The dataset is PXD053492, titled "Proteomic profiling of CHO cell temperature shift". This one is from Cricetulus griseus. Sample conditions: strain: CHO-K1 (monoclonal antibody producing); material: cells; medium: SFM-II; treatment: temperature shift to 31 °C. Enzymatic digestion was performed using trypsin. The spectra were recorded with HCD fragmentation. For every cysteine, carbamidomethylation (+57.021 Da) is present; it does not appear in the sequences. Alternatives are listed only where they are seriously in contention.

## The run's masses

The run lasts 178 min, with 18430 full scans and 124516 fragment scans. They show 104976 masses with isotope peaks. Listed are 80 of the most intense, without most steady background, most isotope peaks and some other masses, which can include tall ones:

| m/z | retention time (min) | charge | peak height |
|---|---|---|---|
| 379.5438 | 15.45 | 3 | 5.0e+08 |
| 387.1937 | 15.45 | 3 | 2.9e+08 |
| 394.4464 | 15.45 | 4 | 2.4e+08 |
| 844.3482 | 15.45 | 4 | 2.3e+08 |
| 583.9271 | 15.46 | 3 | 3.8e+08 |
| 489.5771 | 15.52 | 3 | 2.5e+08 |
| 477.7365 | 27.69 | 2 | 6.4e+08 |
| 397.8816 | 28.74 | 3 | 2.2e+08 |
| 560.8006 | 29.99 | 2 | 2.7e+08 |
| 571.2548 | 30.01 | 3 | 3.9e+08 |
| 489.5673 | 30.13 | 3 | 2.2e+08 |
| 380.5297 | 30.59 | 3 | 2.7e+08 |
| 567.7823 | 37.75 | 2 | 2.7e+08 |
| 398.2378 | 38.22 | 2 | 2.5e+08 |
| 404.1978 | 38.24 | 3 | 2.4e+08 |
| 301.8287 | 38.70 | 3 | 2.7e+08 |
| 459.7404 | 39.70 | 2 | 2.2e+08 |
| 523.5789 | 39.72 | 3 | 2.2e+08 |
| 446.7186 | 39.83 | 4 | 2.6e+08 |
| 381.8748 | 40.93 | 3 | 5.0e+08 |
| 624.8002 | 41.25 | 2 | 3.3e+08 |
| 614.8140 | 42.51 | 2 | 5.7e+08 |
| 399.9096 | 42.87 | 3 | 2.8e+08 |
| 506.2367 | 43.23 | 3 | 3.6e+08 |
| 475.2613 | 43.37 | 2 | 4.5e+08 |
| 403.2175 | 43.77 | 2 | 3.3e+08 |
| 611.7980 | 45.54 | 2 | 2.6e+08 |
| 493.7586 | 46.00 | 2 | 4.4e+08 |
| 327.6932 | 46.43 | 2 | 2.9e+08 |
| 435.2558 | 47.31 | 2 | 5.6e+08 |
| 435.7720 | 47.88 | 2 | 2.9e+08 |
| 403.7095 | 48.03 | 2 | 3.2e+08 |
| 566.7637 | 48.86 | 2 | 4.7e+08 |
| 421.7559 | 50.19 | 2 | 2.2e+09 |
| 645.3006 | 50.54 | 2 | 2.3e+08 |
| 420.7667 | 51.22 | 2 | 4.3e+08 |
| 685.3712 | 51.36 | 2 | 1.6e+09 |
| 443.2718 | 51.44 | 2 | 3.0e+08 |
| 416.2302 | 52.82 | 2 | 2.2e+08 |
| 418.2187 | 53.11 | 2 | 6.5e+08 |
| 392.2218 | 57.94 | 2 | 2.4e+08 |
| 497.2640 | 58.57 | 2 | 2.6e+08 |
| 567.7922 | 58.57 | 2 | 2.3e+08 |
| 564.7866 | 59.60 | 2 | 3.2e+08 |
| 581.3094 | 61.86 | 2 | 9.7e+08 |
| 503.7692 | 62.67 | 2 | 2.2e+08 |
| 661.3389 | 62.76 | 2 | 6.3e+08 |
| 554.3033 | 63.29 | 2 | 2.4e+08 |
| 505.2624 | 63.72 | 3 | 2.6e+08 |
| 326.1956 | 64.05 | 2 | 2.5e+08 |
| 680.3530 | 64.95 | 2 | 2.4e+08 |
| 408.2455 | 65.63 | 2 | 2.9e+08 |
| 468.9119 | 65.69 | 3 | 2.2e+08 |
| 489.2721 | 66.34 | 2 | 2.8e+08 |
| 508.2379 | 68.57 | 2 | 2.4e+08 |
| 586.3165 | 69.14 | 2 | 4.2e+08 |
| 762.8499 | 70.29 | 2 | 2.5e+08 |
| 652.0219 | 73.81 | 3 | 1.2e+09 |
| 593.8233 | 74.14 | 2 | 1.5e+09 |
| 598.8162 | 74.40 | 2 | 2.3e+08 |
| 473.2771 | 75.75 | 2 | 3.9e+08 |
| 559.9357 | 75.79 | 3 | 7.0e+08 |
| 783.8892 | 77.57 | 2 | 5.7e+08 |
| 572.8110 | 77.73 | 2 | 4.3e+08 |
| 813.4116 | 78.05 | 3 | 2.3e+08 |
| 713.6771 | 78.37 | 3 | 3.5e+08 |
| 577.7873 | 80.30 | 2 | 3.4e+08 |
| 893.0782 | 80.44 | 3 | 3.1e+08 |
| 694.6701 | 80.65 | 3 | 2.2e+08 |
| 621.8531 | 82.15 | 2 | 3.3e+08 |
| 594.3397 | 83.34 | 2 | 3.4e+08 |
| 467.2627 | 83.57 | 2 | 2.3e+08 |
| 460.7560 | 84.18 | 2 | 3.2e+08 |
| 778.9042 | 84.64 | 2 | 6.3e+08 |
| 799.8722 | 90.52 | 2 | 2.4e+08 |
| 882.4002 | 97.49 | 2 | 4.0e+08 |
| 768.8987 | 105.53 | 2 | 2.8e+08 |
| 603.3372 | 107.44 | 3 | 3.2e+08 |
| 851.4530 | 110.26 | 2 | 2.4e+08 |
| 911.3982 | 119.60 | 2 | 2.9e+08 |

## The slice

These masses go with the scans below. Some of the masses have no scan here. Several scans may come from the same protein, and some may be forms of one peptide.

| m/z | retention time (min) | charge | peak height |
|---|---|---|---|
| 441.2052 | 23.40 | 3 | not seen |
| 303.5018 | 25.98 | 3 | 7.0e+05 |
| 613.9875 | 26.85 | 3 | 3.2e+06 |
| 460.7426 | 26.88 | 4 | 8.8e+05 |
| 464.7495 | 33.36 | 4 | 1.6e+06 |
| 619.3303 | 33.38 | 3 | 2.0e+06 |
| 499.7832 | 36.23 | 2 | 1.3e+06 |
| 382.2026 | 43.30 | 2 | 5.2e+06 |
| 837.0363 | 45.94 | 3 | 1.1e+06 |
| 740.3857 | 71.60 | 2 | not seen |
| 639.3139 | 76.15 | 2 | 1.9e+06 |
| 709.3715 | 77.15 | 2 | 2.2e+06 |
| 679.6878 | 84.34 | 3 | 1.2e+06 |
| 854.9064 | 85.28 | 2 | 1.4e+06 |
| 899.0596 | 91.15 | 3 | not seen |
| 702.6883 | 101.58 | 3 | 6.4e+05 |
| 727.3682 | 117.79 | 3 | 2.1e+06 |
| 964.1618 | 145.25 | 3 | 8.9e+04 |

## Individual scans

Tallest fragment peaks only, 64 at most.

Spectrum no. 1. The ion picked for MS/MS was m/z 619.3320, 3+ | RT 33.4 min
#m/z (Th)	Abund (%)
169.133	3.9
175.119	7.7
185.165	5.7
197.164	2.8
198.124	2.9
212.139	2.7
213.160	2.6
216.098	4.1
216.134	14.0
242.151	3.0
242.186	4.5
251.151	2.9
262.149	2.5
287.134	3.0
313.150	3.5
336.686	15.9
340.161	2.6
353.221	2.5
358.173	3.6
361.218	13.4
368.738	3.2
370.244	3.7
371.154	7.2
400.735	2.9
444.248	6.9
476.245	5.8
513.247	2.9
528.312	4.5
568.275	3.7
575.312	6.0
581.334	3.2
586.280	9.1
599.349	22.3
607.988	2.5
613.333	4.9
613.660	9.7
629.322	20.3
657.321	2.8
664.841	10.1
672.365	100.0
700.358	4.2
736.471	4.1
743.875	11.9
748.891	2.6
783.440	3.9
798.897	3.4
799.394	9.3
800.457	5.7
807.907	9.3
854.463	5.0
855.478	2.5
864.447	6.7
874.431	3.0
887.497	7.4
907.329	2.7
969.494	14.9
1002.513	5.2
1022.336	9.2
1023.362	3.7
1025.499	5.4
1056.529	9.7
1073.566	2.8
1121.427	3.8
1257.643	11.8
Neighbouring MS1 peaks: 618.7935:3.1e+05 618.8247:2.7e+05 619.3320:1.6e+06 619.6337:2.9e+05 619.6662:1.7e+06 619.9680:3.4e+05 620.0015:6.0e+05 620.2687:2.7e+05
Best candidate: KLQSAAPSADSKPVDVSR - secure, 99%
Peak annotations:
* 175.119 = y1
* 198.124 = int. SK-H2O
* 216.098 = int. QS
* 216.134 = int. SK
* 242.151 = int. LQ
* 242.186 = b2
* 262.149 = y2
* 287.134 = int. QSA
* 336.686 = y6(2+)
* 353.221 = b3-NH3
* 358.173 = int. QSAA
* 361.218 = y3
* 370.244 = b3
* 371.154 = int. PSAD
* 400.735 = y7(2+)
* 444.248 = y8(2+)
* 476.245 = y4
* 528.312 = b5
* 575.312 = y5
* 581.334 = b6-H2O
* 586.280 = int. PSADSK
* 599.349 = b6
* 613.333 = prec-H2O(3+)
* 613.660 = prec-NH3(3+)
* 629.322 = y12(2+)
* 664.841 = y13(2+)
* 672.365 = y6
* 700.358 = y14(2+)
* 743.875 = y15(2+)
* 783.440 = b8
* 798.897 = y16-H2O(2+)
* 799.394 = y16-NH3(2+)
* 800.457 = y7
* 807.907 = y16(2+)
* 854.463 = b9
* 864.447 = y17(2+)
* 887.497 = y8
* 969.494 = b10
* 1002.513 = y9
* 1056.529 = b11
* 1073.566 = y10
* 1257.643 = y12

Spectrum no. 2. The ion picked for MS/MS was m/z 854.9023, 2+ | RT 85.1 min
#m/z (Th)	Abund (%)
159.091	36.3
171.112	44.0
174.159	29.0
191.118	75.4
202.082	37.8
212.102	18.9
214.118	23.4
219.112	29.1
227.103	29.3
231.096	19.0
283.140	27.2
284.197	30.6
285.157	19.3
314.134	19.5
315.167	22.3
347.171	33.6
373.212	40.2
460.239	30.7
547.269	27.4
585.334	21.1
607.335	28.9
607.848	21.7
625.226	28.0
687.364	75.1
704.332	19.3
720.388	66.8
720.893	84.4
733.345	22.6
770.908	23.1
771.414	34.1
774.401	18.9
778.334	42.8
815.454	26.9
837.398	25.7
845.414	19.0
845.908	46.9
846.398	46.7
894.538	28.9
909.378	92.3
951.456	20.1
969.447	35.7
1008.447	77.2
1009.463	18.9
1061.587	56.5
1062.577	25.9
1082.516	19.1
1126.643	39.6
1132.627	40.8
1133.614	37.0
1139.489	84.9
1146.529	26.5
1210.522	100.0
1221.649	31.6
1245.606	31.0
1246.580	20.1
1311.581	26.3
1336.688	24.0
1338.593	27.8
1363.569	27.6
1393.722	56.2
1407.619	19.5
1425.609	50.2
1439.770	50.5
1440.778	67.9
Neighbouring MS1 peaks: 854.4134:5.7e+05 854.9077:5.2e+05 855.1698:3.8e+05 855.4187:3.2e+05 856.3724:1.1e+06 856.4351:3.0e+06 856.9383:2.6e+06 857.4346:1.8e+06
Best candidate: GILSQAMVMCASSPEK - secure, 99%
Peak annotations:
* 171.112 = b2
* 284.197 = b3
* 314.134 = int. SPE
* 373.212 = y3
* 460.239 = y4
* 547.269 = y5
* 778.334 = y7
* 845.908 = prec-H2O(2+)
* 846.398 = prec-NH3(2+)
* 909.378 = y8
* 1008.447 = y9
* 1139.489 = y10
* 1210.522 = y11
* 1338.593 = y12
* 1407.619 = y13-H2O
* 1425.609 = y13
Looks chimeric with: AFQFVETHGEVCPANWTPESPTIKPSPTASK, 4+, precursor 854.17. Ions: b2 219.112, b3 347.171, y7 687.364, y11 1126.643, y14 1439.770

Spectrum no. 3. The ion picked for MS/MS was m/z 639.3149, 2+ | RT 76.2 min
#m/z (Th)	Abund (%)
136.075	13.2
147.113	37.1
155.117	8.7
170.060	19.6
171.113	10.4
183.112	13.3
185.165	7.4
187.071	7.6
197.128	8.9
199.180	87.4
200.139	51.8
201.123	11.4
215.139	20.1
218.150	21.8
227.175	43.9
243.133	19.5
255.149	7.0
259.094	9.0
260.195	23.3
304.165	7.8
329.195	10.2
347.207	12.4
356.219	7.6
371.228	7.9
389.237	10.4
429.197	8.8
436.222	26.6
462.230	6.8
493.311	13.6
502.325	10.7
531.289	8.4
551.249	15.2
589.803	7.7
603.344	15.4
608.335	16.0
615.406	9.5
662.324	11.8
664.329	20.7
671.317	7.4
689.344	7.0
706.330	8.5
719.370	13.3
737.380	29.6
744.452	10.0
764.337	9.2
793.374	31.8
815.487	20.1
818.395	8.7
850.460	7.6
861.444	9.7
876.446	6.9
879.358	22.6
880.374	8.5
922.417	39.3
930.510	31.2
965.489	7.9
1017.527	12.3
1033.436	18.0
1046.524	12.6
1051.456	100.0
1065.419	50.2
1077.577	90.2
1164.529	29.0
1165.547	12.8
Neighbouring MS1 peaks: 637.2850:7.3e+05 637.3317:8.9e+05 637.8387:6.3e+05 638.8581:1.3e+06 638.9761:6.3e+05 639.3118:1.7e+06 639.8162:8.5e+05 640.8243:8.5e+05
Best candidate: ILEEELDSMAK - secure, 99%
Peak annotations:
* 147.113 = y1
* 199.180 = a2
* 201.123 = y2-NH3
* 218.150 = y2
* 227.175 = b2
* 356.219 = b3
* 436.222 = y4
* 551.249 = y5
* 664.329 = y6
* 793.374 = y7
* 922.417 = y8
* 1051.456 = y9
Looks chimeric with: AKFDAELLEIK, 2+, precursor 638.86. Ions: b2 200.139, y2 260.195, b3 347.207, y3 389.237, y4 502.325, y5 615.406, y6 744.452, y7 815.487, y8 930.510, b9 1017.527, y9 1077.577

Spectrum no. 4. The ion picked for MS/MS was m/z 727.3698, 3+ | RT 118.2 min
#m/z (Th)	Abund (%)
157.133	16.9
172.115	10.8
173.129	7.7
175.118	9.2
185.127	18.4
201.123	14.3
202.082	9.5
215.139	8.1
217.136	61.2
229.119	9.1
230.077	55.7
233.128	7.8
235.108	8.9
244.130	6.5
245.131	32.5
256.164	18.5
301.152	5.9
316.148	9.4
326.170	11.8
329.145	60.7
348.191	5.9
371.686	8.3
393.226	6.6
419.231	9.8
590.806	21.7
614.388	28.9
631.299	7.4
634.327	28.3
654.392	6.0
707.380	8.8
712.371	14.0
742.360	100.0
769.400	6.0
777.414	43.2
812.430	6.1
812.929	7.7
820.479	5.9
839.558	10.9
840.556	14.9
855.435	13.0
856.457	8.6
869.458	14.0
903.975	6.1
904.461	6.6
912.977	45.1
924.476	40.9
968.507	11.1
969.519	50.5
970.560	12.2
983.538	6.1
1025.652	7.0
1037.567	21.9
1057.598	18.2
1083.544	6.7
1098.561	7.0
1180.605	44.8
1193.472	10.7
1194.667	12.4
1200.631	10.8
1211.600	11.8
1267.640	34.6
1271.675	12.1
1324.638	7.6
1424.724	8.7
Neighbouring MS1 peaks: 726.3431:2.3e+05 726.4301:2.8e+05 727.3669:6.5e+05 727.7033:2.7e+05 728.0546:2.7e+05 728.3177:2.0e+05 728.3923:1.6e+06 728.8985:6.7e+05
Best candidate: NDVLDSLGVSPDLLPHDFAR - secure, 99%
Peak annotations:
* 175.118 = y1
* 202.082 = a2
* 230.077 = b2
* 244.130 = int. GVS
* 301.152 = a3
* 316.148 = int. LDS
* 326.170 = int. PDL
* 329.145 = b3
* 371.686 = y6(2+)
* 393.226 = y3
* 590.806 = y10(2+)
* 634.327 = y11(2+)
* 712.371 = y13(2+)
* 742.360 = y6
* 812.430 = y15(2+)
* 812.929 = y15(2+) iso1
* 855.435 = y7
* 1083.544 = y9
* 1180.605 = y10
* 1267.640 = y11

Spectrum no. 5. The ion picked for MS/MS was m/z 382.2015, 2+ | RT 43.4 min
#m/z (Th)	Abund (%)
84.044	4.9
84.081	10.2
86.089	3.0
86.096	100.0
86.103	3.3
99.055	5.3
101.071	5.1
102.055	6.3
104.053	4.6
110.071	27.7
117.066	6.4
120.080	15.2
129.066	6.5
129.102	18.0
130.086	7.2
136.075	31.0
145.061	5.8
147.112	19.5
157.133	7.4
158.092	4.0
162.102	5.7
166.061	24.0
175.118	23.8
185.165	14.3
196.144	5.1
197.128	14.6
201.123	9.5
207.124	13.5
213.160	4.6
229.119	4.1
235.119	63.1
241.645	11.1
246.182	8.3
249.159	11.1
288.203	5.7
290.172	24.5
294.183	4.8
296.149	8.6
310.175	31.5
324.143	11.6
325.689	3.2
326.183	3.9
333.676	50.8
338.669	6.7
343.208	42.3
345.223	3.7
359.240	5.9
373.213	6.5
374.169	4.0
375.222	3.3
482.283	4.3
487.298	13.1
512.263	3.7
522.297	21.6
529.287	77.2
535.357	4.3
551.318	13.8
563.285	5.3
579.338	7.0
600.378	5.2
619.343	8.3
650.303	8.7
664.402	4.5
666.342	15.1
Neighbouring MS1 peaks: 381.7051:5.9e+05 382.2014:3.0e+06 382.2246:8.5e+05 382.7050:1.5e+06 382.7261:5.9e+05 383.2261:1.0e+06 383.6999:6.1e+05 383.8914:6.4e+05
Best candidate: GSPFEVK - probable, 90%
Peak annotations:
* 84.044 = E-H2O immonium
* 84.081 = K-NH3 immonium
* 102.055 = E immonium
* 117.066 = a2
* 120.080 = F immonium
* 129.102 = y1-H2O
* 130.086 = y1-NH3
* 145.061 = b2
* 147.112 = y1
* 246.182 = y2
* 310.175 = y5(2+)
* 375.222 = y3
* 619.343 = y5

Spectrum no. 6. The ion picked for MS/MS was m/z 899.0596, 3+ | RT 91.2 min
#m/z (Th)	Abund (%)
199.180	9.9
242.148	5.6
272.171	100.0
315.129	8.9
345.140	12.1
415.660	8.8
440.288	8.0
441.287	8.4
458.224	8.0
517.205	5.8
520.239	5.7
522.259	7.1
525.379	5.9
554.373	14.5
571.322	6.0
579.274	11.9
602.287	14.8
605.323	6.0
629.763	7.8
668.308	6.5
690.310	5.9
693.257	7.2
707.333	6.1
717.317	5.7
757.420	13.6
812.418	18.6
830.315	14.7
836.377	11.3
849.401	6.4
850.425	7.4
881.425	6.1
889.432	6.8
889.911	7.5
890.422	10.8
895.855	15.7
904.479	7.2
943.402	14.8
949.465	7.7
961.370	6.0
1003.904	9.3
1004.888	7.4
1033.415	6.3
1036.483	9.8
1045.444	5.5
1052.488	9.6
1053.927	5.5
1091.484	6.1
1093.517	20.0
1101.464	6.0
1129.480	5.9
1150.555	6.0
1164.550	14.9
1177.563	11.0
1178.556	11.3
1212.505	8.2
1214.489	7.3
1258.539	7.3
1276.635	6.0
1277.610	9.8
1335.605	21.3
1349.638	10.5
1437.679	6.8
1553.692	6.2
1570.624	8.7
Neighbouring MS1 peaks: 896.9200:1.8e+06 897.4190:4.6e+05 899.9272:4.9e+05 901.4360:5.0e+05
Best candidate: LCGGAGDADFSYMGQAGSIEQGPYDK at M+1 - probable, 90%
Peak annotations:
* 522.259 = y4
* 579.274 = y5
* 690.310 = y6-NH3
* 707.333 = y6
* 836.377 = y7
* 949.465 = y8
* 1033.415 = b11-H2O
* 1036.483 = y9
* 1093.517 = y10
* 1164.550 = y11
* 1214.489 = b12
* 1349.638 = y13

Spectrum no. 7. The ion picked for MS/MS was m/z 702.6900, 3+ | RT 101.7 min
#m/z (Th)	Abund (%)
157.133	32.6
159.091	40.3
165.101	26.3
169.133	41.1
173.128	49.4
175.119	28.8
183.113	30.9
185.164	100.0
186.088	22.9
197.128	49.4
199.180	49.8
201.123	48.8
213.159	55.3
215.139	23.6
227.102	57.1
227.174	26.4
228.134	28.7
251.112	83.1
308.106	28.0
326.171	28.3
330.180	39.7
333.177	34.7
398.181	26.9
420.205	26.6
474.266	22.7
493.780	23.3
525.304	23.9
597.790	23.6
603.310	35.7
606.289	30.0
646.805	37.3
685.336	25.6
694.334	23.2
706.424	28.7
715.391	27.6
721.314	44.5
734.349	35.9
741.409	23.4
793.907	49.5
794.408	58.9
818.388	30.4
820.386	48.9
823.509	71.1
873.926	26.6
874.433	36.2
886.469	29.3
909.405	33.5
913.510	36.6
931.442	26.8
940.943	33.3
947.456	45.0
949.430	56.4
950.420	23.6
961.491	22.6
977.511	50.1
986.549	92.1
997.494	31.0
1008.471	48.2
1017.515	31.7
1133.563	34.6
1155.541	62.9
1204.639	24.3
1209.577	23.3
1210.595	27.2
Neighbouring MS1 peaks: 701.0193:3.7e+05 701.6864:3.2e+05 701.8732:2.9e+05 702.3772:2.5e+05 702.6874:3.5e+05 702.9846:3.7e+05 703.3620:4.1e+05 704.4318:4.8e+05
Best candidate: VLFCPVKEALEVDWSGEK - secure, 99%
Peak annotations:
* 159.091 = W immonium
* 185.164 = a2
* 213.159 = b2
* 333.177 = y3
* 420.205 = y4
* 525.304 = int. PVKEA
* 606.289 = y5
* 721.314 = y6
* 793.907 = y14(2+)
* 794.408 = y14(2+) iso1
* 820.386 = y7
* 873.926 = y15(2+)
* 874.433 = y15(2+) iso1
* 947.456 = y16(2+)
* 949.430 = y8
* 1133.563 = y10

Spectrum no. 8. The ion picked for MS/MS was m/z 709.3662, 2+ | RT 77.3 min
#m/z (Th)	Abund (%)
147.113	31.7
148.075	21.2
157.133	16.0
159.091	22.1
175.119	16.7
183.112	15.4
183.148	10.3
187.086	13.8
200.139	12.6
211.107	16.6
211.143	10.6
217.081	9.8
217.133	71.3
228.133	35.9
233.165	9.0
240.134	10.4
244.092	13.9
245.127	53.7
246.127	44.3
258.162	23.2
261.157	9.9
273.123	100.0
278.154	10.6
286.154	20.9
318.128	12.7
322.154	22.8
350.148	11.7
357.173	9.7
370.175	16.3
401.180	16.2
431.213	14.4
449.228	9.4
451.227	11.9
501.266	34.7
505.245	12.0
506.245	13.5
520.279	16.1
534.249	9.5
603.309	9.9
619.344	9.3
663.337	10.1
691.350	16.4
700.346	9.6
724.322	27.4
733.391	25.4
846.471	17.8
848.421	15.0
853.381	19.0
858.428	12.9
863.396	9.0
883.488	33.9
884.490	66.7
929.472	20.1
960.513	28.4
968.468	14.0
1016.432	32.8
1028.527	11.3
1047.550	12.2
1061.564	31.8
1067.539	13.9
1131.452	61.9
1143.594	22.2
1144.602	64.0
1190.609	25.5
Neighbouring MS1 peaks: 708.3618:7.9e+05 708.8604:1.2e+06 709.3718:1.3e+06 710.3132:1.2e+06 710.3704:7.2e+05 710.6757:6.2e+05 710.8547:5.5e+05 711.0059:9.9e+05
Best candidate: LNETNLNVELMK - secure, 99%
Peak annotations:
* 147.113 = y1
* 200.139 = a2
* 211.107 = b2-NH3
* 228.133 = b2
* 278.154 = y2
* 357.173 = b3
* 520.279 = y4
* 619.344 = y5
* 733.391 = y6
* 846.471 = y7
* 960.513 = y8
* 1061.564 = y9
* 1190.609 = y10

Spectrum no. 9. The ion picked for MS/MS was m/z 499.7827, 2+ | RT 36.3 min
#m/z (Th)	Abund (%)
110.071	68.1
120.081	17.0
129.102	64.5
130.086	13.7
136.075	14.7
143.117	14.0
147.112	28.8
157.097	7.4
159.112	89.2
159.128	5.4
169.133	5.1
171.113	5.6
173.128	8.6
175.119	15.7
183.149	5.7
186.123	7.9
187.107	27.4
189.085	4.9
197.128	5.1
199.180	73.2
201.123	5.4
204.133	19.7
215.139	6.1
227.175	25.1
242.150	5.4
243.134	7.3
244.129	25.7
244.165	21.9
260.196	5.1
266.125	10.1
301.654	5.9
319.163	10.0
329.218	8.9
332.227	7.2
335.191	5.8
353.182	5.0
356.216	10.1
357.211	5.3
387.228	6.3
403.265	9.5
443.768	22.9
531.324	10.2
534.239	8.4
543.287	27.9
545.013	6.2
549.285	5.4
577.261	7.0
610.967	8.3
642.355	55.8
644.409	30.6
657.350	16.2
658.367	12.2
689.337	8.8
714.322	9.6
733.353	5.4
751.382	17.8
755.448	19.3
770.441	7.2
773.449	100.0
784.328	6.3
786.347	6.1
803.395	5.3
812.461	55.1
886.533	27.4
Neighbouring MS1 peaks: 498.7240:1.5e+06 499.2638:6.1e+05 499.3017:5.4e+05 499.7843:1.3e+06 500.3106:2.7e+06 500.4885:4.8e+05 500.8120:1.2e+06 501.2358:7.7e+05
Best candidate: SVGIVGNQPK - secure, 99%
Peak annotations:
* 129.102 = y1-H2O
* 130.086 = y1-NH3
* 147.112 = y1
* 159.112 = a2
* 187.107 = b2
* 244.129 = b3
* 244.165 = y2
* 329.218 = a4
* 357.211 = b4
* 543.287 = y5
* 642.355 = y6
* 812.461 = y8

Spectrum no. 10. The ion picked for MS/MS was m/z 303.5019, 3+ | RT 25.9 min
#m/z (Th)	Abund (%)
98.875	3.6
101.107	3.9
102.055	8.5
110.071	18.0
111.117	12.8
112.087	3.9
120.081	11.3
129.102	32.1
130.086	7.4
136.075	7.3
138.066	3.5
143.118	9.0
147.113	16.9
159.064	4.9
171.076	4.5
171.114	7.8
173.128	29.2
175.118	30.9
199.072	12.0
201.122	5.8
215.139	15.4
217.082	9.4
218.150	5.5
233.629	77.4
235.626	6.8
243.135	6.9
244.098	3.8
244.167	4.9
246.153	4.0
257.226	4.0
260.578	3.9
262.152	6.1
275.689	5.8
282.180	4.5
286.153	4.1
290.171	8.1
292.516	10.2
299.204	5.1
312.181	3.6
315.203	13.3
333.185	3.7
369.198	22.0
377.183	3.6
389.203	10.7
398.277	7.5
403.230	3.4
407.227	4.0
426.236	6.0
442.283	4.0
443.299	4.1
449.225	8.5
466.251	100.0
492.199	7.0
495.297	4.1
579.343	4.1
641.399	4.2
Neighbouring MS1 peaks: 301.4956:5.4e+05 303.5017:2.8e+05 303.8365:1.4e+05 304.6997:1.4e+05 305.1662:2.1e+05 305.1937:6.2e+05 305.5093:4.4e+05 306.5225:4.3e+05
Best candidate: IESLPGHR - secure, 99%
Peak annotations:
* 102.055 = E immonium
* 110.071 = H immonium
* 112.087 = R-NH3 immonium
* 173.128 = int. SL-CO
* 175.118 = y1
* 199.072 = int. ES-H2O
* 201.122 = int. SL
* 215.139 = a2
* 217.082 = int. ES
* 233.629 = y4(2+)
* 243.135 = b2
* 290.171 = y5(2+)
* 312.181 = y2
* 369.198 = y3
* 389.203 = y7-H2O(2+)
* 449.225 = y4-NH3
* 466.251 = y4
* 579.343 = y5

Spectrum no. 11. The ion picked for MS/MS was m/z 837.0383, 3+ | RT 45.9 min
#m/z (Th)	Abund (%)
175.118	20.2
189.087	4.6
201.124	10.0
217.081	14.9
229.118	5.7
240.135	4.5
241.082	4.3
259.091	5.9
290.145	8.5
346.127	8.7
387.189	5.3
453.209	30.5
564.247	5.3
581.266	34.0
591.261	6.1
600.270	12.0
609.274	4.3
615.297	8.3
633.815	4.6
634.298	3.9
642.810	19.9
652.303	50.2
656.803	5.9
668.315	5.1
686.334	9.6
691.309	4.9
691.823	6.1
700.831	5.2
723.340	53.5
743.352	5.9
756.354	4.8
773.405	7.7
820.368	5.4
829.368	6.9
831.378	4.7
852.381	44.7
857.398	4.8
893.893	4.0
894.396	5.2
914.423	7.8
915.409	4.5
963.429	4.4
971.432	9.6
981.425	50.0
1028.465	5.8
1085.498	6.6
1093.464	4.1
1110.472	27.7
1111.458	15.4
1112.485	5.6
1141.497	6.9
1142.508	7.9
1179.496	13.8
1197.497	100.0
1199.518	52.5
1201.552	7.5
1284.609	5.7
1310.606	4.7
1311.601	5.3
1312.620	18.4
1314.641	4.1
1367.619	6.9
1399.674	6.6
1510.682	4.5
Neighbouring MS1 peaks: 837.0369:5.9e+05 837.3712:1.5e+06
Best candidate: VEKEEAGGGGGGGGGISEEEAAQYDR - secure, 99%
Peak annotations:
* 175.118 = y1
* 189.087 = int. SE-CO
* 201.124 = a2
* 217.081 = int. SE
* 229.118 = b2
* 241.082 = int. EE-H2O
* 259.091 = int. EE
* 290.145 = y2
* 346.127 = int. SEE
* 387.189 = int. EKE
* 453.209 = y3
* 564.247 = y4-NH3
* 581.266 = y4
* 591.261 = b15-H2O(2+)
* 600.270 = b15(2+)
* 615.297 = b5
* 634.298 = y5-H2O
* 652.303 = y5
* 656.803 = b16(2+)
* 668.315 = b6-H2O
* 686.334 = b6
* 691.309 = b17-H2O(2+)
* 691.823 = b17-NH3(2+)
* 723.340 = y6
* 743.352 = b7
* 820.368 = b19-H2O(2+)
* 829.368 = b19(2+)
* 831.378 = prec-NH3(3+)
* 852.381 = y7
* 857.398 = b9
* 893.893 = b20(2+)
* 894.396 = b20(2+) iso1
* 914.423 = b10
* 963.429 = y8-H2O
* 971.432 = b11
* 981.425 = y8
* 1028.465 = b12
* 1085.498 = b13
* 1110.472 = y9
* 1142.508 = b14
* 1179.496 = y10-H2O
* 1197.497 = y10
* 1199.518 = b15
* 1284.609 = a16
* 1310.606 = y11
* 1311.601 = y11 iso1
* 1312.620 = b16
* 1367.619 = y12
* 1510.682 = b18-H2O

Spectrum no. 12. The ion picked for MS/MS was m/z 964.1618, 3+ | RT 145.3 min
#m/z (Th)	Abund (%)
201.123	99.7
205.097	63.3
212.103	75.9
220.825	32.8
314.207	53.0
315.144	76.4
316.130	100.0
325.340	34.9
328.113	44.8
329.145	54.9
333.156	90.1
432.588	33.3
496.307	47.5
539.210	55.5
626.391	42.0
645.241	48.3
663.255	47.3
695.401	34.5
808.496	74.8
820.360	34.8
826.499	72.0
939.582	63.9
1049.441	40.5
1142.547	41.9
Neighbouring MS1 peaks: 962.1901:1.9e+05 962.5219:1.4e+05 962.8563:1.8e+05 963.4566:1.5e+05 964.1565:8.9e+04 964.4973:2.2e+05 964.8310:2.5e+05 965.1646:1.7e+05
Best candidate: TVLLSIQALLSAPNPDDPLANDVAEQW - probable, 90%
Peak annotations:
* 201.123 = b2
* 205.097 = y1
* 212.103 = int. PN
* 314.207 = b3
* 315.144 = y2-H2O
* 316.130 = y2-NH3
* 328.113 = int. PDD
* 329.145 = int. NDV
* 333.156 = y2
* 496.307 = b5-H2O
* 539.210 = int. PNPDD
* 808.496 = b8-H2O
* 826.499 = b8
* 939.582 = b9
* 1142.547 = y10

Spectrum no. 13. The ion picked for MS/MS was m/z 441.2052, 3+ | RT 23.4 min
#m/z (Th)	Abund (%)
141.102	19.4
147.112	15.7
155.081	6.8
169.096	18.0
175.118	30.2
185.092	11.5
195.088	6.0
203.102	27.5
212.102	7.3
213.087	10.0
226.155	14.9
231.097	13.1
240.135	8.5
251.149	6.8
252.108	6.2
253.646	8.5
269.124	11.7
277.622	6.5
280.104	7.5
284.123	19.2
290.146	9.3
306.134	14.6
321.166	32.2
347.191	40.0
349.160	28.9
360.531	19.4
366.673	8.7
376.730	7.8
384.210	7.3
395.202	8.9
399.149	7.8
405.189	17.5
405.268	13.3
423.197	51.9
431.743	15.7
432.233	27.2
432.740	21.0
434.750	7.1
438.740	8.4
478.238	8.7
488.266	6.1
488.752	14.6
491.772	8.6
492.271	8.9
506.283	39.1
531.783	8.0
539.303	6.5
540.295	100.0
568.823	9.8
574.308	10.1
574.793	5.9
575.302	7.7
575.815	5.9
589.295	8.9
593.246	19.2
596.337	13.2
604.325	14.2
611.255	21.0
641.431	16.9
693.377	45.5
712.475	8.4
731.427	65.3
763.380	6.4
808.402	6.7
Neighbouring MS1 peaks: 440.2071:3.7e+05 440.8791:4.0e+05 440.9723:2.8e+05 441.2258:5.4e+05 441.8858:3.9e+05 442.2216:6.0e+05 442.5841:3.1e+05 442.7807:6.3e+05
Best candidate: TEDPADPGVHQR - secure, 99%
Peak annotations:
* 175.118 = y1
* 203.102 = a2
* 213.087 = b2-H2O
* 231.097 = b2
* 347.191 = y6(2+)
* 488.752 = y9(2+)
* 539.303 = y4
* 693.377 = y6
* 808.402 = y7

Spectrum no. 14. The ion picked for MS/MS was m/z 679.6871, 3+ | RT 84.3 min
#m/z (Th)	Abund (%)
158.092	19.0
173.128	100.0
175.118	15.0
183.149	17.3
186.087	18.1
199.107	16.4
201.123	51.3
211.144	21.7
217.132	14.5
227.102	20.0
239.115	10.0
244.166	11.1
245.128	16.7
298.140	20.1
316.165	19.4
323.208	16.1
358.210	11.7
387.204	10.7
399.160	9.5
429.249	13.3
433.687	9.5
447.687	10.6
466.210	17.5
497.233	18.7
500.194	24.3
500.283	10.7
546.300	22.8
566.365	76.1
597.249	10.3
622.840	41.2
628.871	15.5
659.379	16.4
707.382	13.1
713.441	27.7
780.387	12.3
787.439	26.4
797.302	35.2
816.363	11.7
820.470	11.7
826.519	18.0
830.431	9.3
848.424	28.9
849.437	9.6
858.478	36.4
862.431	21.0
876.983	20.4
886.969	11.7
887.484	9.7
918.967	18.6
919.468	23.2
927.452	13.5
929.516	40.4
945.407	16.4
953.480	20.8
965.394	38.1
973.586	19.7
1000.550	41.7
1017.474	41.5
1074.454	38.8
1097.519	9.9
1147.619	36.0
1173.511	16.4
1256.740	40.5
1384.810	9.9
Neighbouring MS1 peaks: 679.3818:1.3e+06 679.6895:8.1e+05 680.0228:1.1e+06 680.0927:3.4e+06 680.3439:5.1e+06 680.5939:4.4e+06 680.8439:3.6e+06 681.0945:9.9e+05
Best candidate: TVISGLVNHVPLDQM[Oxidation]QNR - uncertain, 60%; or another sequence or form - uncertain, 40%
Peak annotations:
* 158.092 = y1-NH3
* 173.128 = a2
* 175.118 = y1
* 201.123 = b2
* 830.431 = y15-CH4SO(2+)
* 862.431 = y15(2+)
* 886.969 = y16-CH4SO(2+)
* 918.967 = y16(2+)
* 919.468 = y16(2+) iso1
* 953.480 = y8-CH4SO
* 1017.474 = y8
Looks chimeric with: LPFAAAQIGNSIR, 2+, precursor 679.38. Ions: b2 211.144, b3 358.210, b4 429.249, b5 500.283, y5 546.300, y6 659.379, y7 787.439, y8 858.478, y9 929.516, y10 1000.550, y11 1147.619

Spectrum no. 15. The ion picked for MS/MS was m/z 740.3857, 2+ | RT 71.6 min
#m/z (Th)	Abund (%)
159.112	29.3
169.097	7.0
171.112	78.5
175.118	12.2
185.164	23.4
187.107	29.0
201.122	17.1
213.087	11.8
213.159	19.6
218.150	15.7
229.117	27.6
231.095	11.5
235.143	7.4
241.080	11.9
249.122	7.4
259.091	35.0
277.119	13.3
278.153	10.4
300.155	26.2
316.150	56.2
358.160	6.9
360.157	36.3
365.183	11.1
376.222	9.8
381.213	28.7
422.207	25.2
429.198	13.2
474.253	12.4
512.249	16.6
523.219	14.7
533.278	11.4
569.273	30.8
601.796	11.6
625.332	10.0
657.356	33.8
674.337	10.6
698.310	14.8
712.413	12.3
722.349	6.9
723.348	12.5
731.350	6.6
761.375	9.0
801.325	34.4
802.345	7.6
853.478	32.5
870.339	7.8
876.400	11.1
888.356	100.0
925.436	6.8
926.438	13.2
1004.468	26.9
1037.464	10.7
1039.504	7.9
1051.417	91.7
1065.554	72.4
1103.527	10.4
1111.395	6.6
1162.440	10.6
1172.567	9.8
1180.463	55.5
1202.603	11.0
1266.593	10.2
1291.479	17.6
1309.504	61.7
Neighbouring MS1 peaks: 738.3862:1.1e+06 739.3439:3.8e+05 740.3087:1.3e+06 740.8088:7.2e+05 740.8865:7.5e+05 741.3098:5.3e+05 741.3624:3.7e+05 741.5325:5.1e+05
Best candidate: SVEVPDPVPAGEVGK - probable, 90%
Peak annotations:
* 159.112 = a2
* 169.097 = b2-H2O
* 187.107 = b2
* 316.150 = b3
* 533.278 = y11(2+)
* 657.356 = y7
* 853.478 = y9
* 1065.554 = y11
Looks chimeric with: VLYVQDSLEGEAR, 2+, precursor 739.87. Ions: y1 175.118, b2 213.159, b3 376.222, y7 761.375, y8 876.400, y9 1004.468, y10 1103.527, y11 1266.593

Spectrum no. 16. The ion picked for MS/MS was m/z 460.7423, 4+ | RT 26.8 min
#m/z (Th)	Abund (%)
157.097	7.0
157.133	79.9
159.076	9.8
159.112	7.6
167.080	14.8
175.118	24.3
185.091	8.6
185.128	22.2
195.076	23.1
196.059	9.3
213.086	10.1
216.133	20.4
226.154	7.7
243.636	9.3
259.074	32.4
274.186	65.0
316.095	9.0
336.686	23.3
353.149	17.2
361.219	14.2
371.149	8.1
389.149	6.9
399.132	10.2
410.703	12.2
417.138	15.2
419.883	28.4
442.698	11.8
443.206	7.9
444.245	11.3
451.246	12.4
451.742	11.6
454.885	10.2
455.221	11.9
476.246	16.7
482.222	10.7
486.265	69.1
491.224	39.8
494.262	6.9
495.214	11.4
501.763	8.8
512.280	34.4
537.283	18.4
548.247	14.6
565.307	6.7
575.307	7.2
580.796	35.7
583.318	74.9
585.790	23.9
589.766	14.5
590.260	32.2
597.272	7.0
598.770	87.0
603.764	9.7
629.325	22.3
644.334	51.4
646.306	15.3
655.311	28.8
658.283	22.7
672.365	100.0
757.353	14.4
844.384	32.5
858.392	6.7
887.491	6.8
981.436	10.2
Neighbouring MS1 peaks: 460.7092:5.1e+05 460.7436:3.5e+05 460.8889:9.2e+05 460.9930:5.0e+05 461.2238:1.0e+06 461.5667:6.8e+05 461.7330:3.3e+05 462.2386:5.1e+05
Best candidate: KPQSAAPSADSKPVDVSR - secure, 99%
Peak annotations:
* 175.118 = y1
* 226.154 = b2
* 336.686 = y6(2+)
* 361.219 = y3
* 419.883 = y12(3+)
* 444.245 = y8(2+)
* 455.221 = int. PQSAA
* 476.246 = y4
* 501.763 = y9(2+)
* 512.280 = b5
* 537.283 = y10(2+)
* 565.307 = b6-H2O
* 575.307 = y5
* 580.796 = y11(2+)
* 583.318 = b6
* 629.325 = y12(2+)
* 672.365 = y6
* 887.491 = y8
Looks chimeric with: ALTNHSVYCSTK, 3+, precursor 460.89. Ions: b2 185.128, y5 658.283, y6 757.353, y7 844.384, y8 981.436

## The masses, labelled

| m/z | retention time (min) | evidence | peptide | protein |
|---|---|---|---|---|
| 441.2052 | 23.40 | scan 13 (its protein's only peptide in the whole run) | TEDPADPGVHQR | Kank2 (rests on one peptide) |
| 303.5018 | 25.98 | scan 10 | IESLPGHR | Aagab |
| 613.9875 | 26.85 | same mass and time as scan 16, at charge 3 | KPQSAAPSADSKPVDVSR | a variant or close relative of AIMP1 |
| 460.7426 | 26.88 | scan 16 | KPQSAAPSADSKPVDVSR | a variant or close relative of AIMP1 |
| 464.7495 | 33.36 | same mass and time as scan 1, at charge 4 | KLQSAAPSADSKPVDVSR | AIMP1 |
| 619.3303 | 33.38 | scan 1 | KLQSAAPSADSKPVDVSR | AIMP1 |
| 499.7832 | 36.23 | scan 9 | SVGIVGNQPK | Pccb |
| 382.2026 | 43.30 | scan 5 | GSPFEVK | AIMP1 |
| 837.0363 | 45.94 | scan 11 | VEKEEAGGGGGGGGGISEEEAAQYDR | SUMO-activating enzyme subunit 1 (A0A8C2MAB7) |
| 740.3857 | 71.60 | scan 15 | SVEVPDPVPAGEVGK | Tgm2 |
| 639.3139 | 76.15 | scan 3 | ILEEELDSMAK | Programmed cell death protein 2 (G3HNU2) |
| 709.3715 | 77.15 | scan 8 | LNETNLNVELMK | Scyl1 |
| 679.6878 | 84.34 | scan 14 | TVISGLVNHVPLDQM[Oxidation]QNR (uncertain) | AIMP1, if the peptide is right |
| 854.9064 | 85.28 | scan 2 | GILSQAMVMCASSPEK | AIMP1 |
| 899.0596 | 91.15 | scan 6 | LCGGAGDADFSYMGQAGSIEQGPYDK at M+1 | Clcc1 |
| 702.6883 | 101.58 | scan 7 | VLFCPVKEALEVDWSGEK | SUMO-activating enzyme subunit 1 (A0A8C2MAB7) |
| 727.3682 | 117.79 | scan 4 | NDVLDSLGVSPDLLPHDFAR | SUMO-activating enzyme subunit 1 (A0A8C2MAB7) |
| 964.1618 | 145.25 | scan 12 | TVLLSIQALLSAPNPDDPLANDVAEQW | Ube2n |

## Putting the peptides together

- Scans 1, 2, 5 and 16: 4 peptides of Aminoacyl tRNA synthase complex-interacting multifunctional protein 1 (AIMP1, O54873) or of its close relatives. Scan 14 may belong here too.
- Scans 4, 7 and 11: 3 peptides of SUMO-activating enzyme subunit 1 (A0A8C2MAB7). These scans cover residues 2-27, 217-234 and 280-299 of its 352 residues.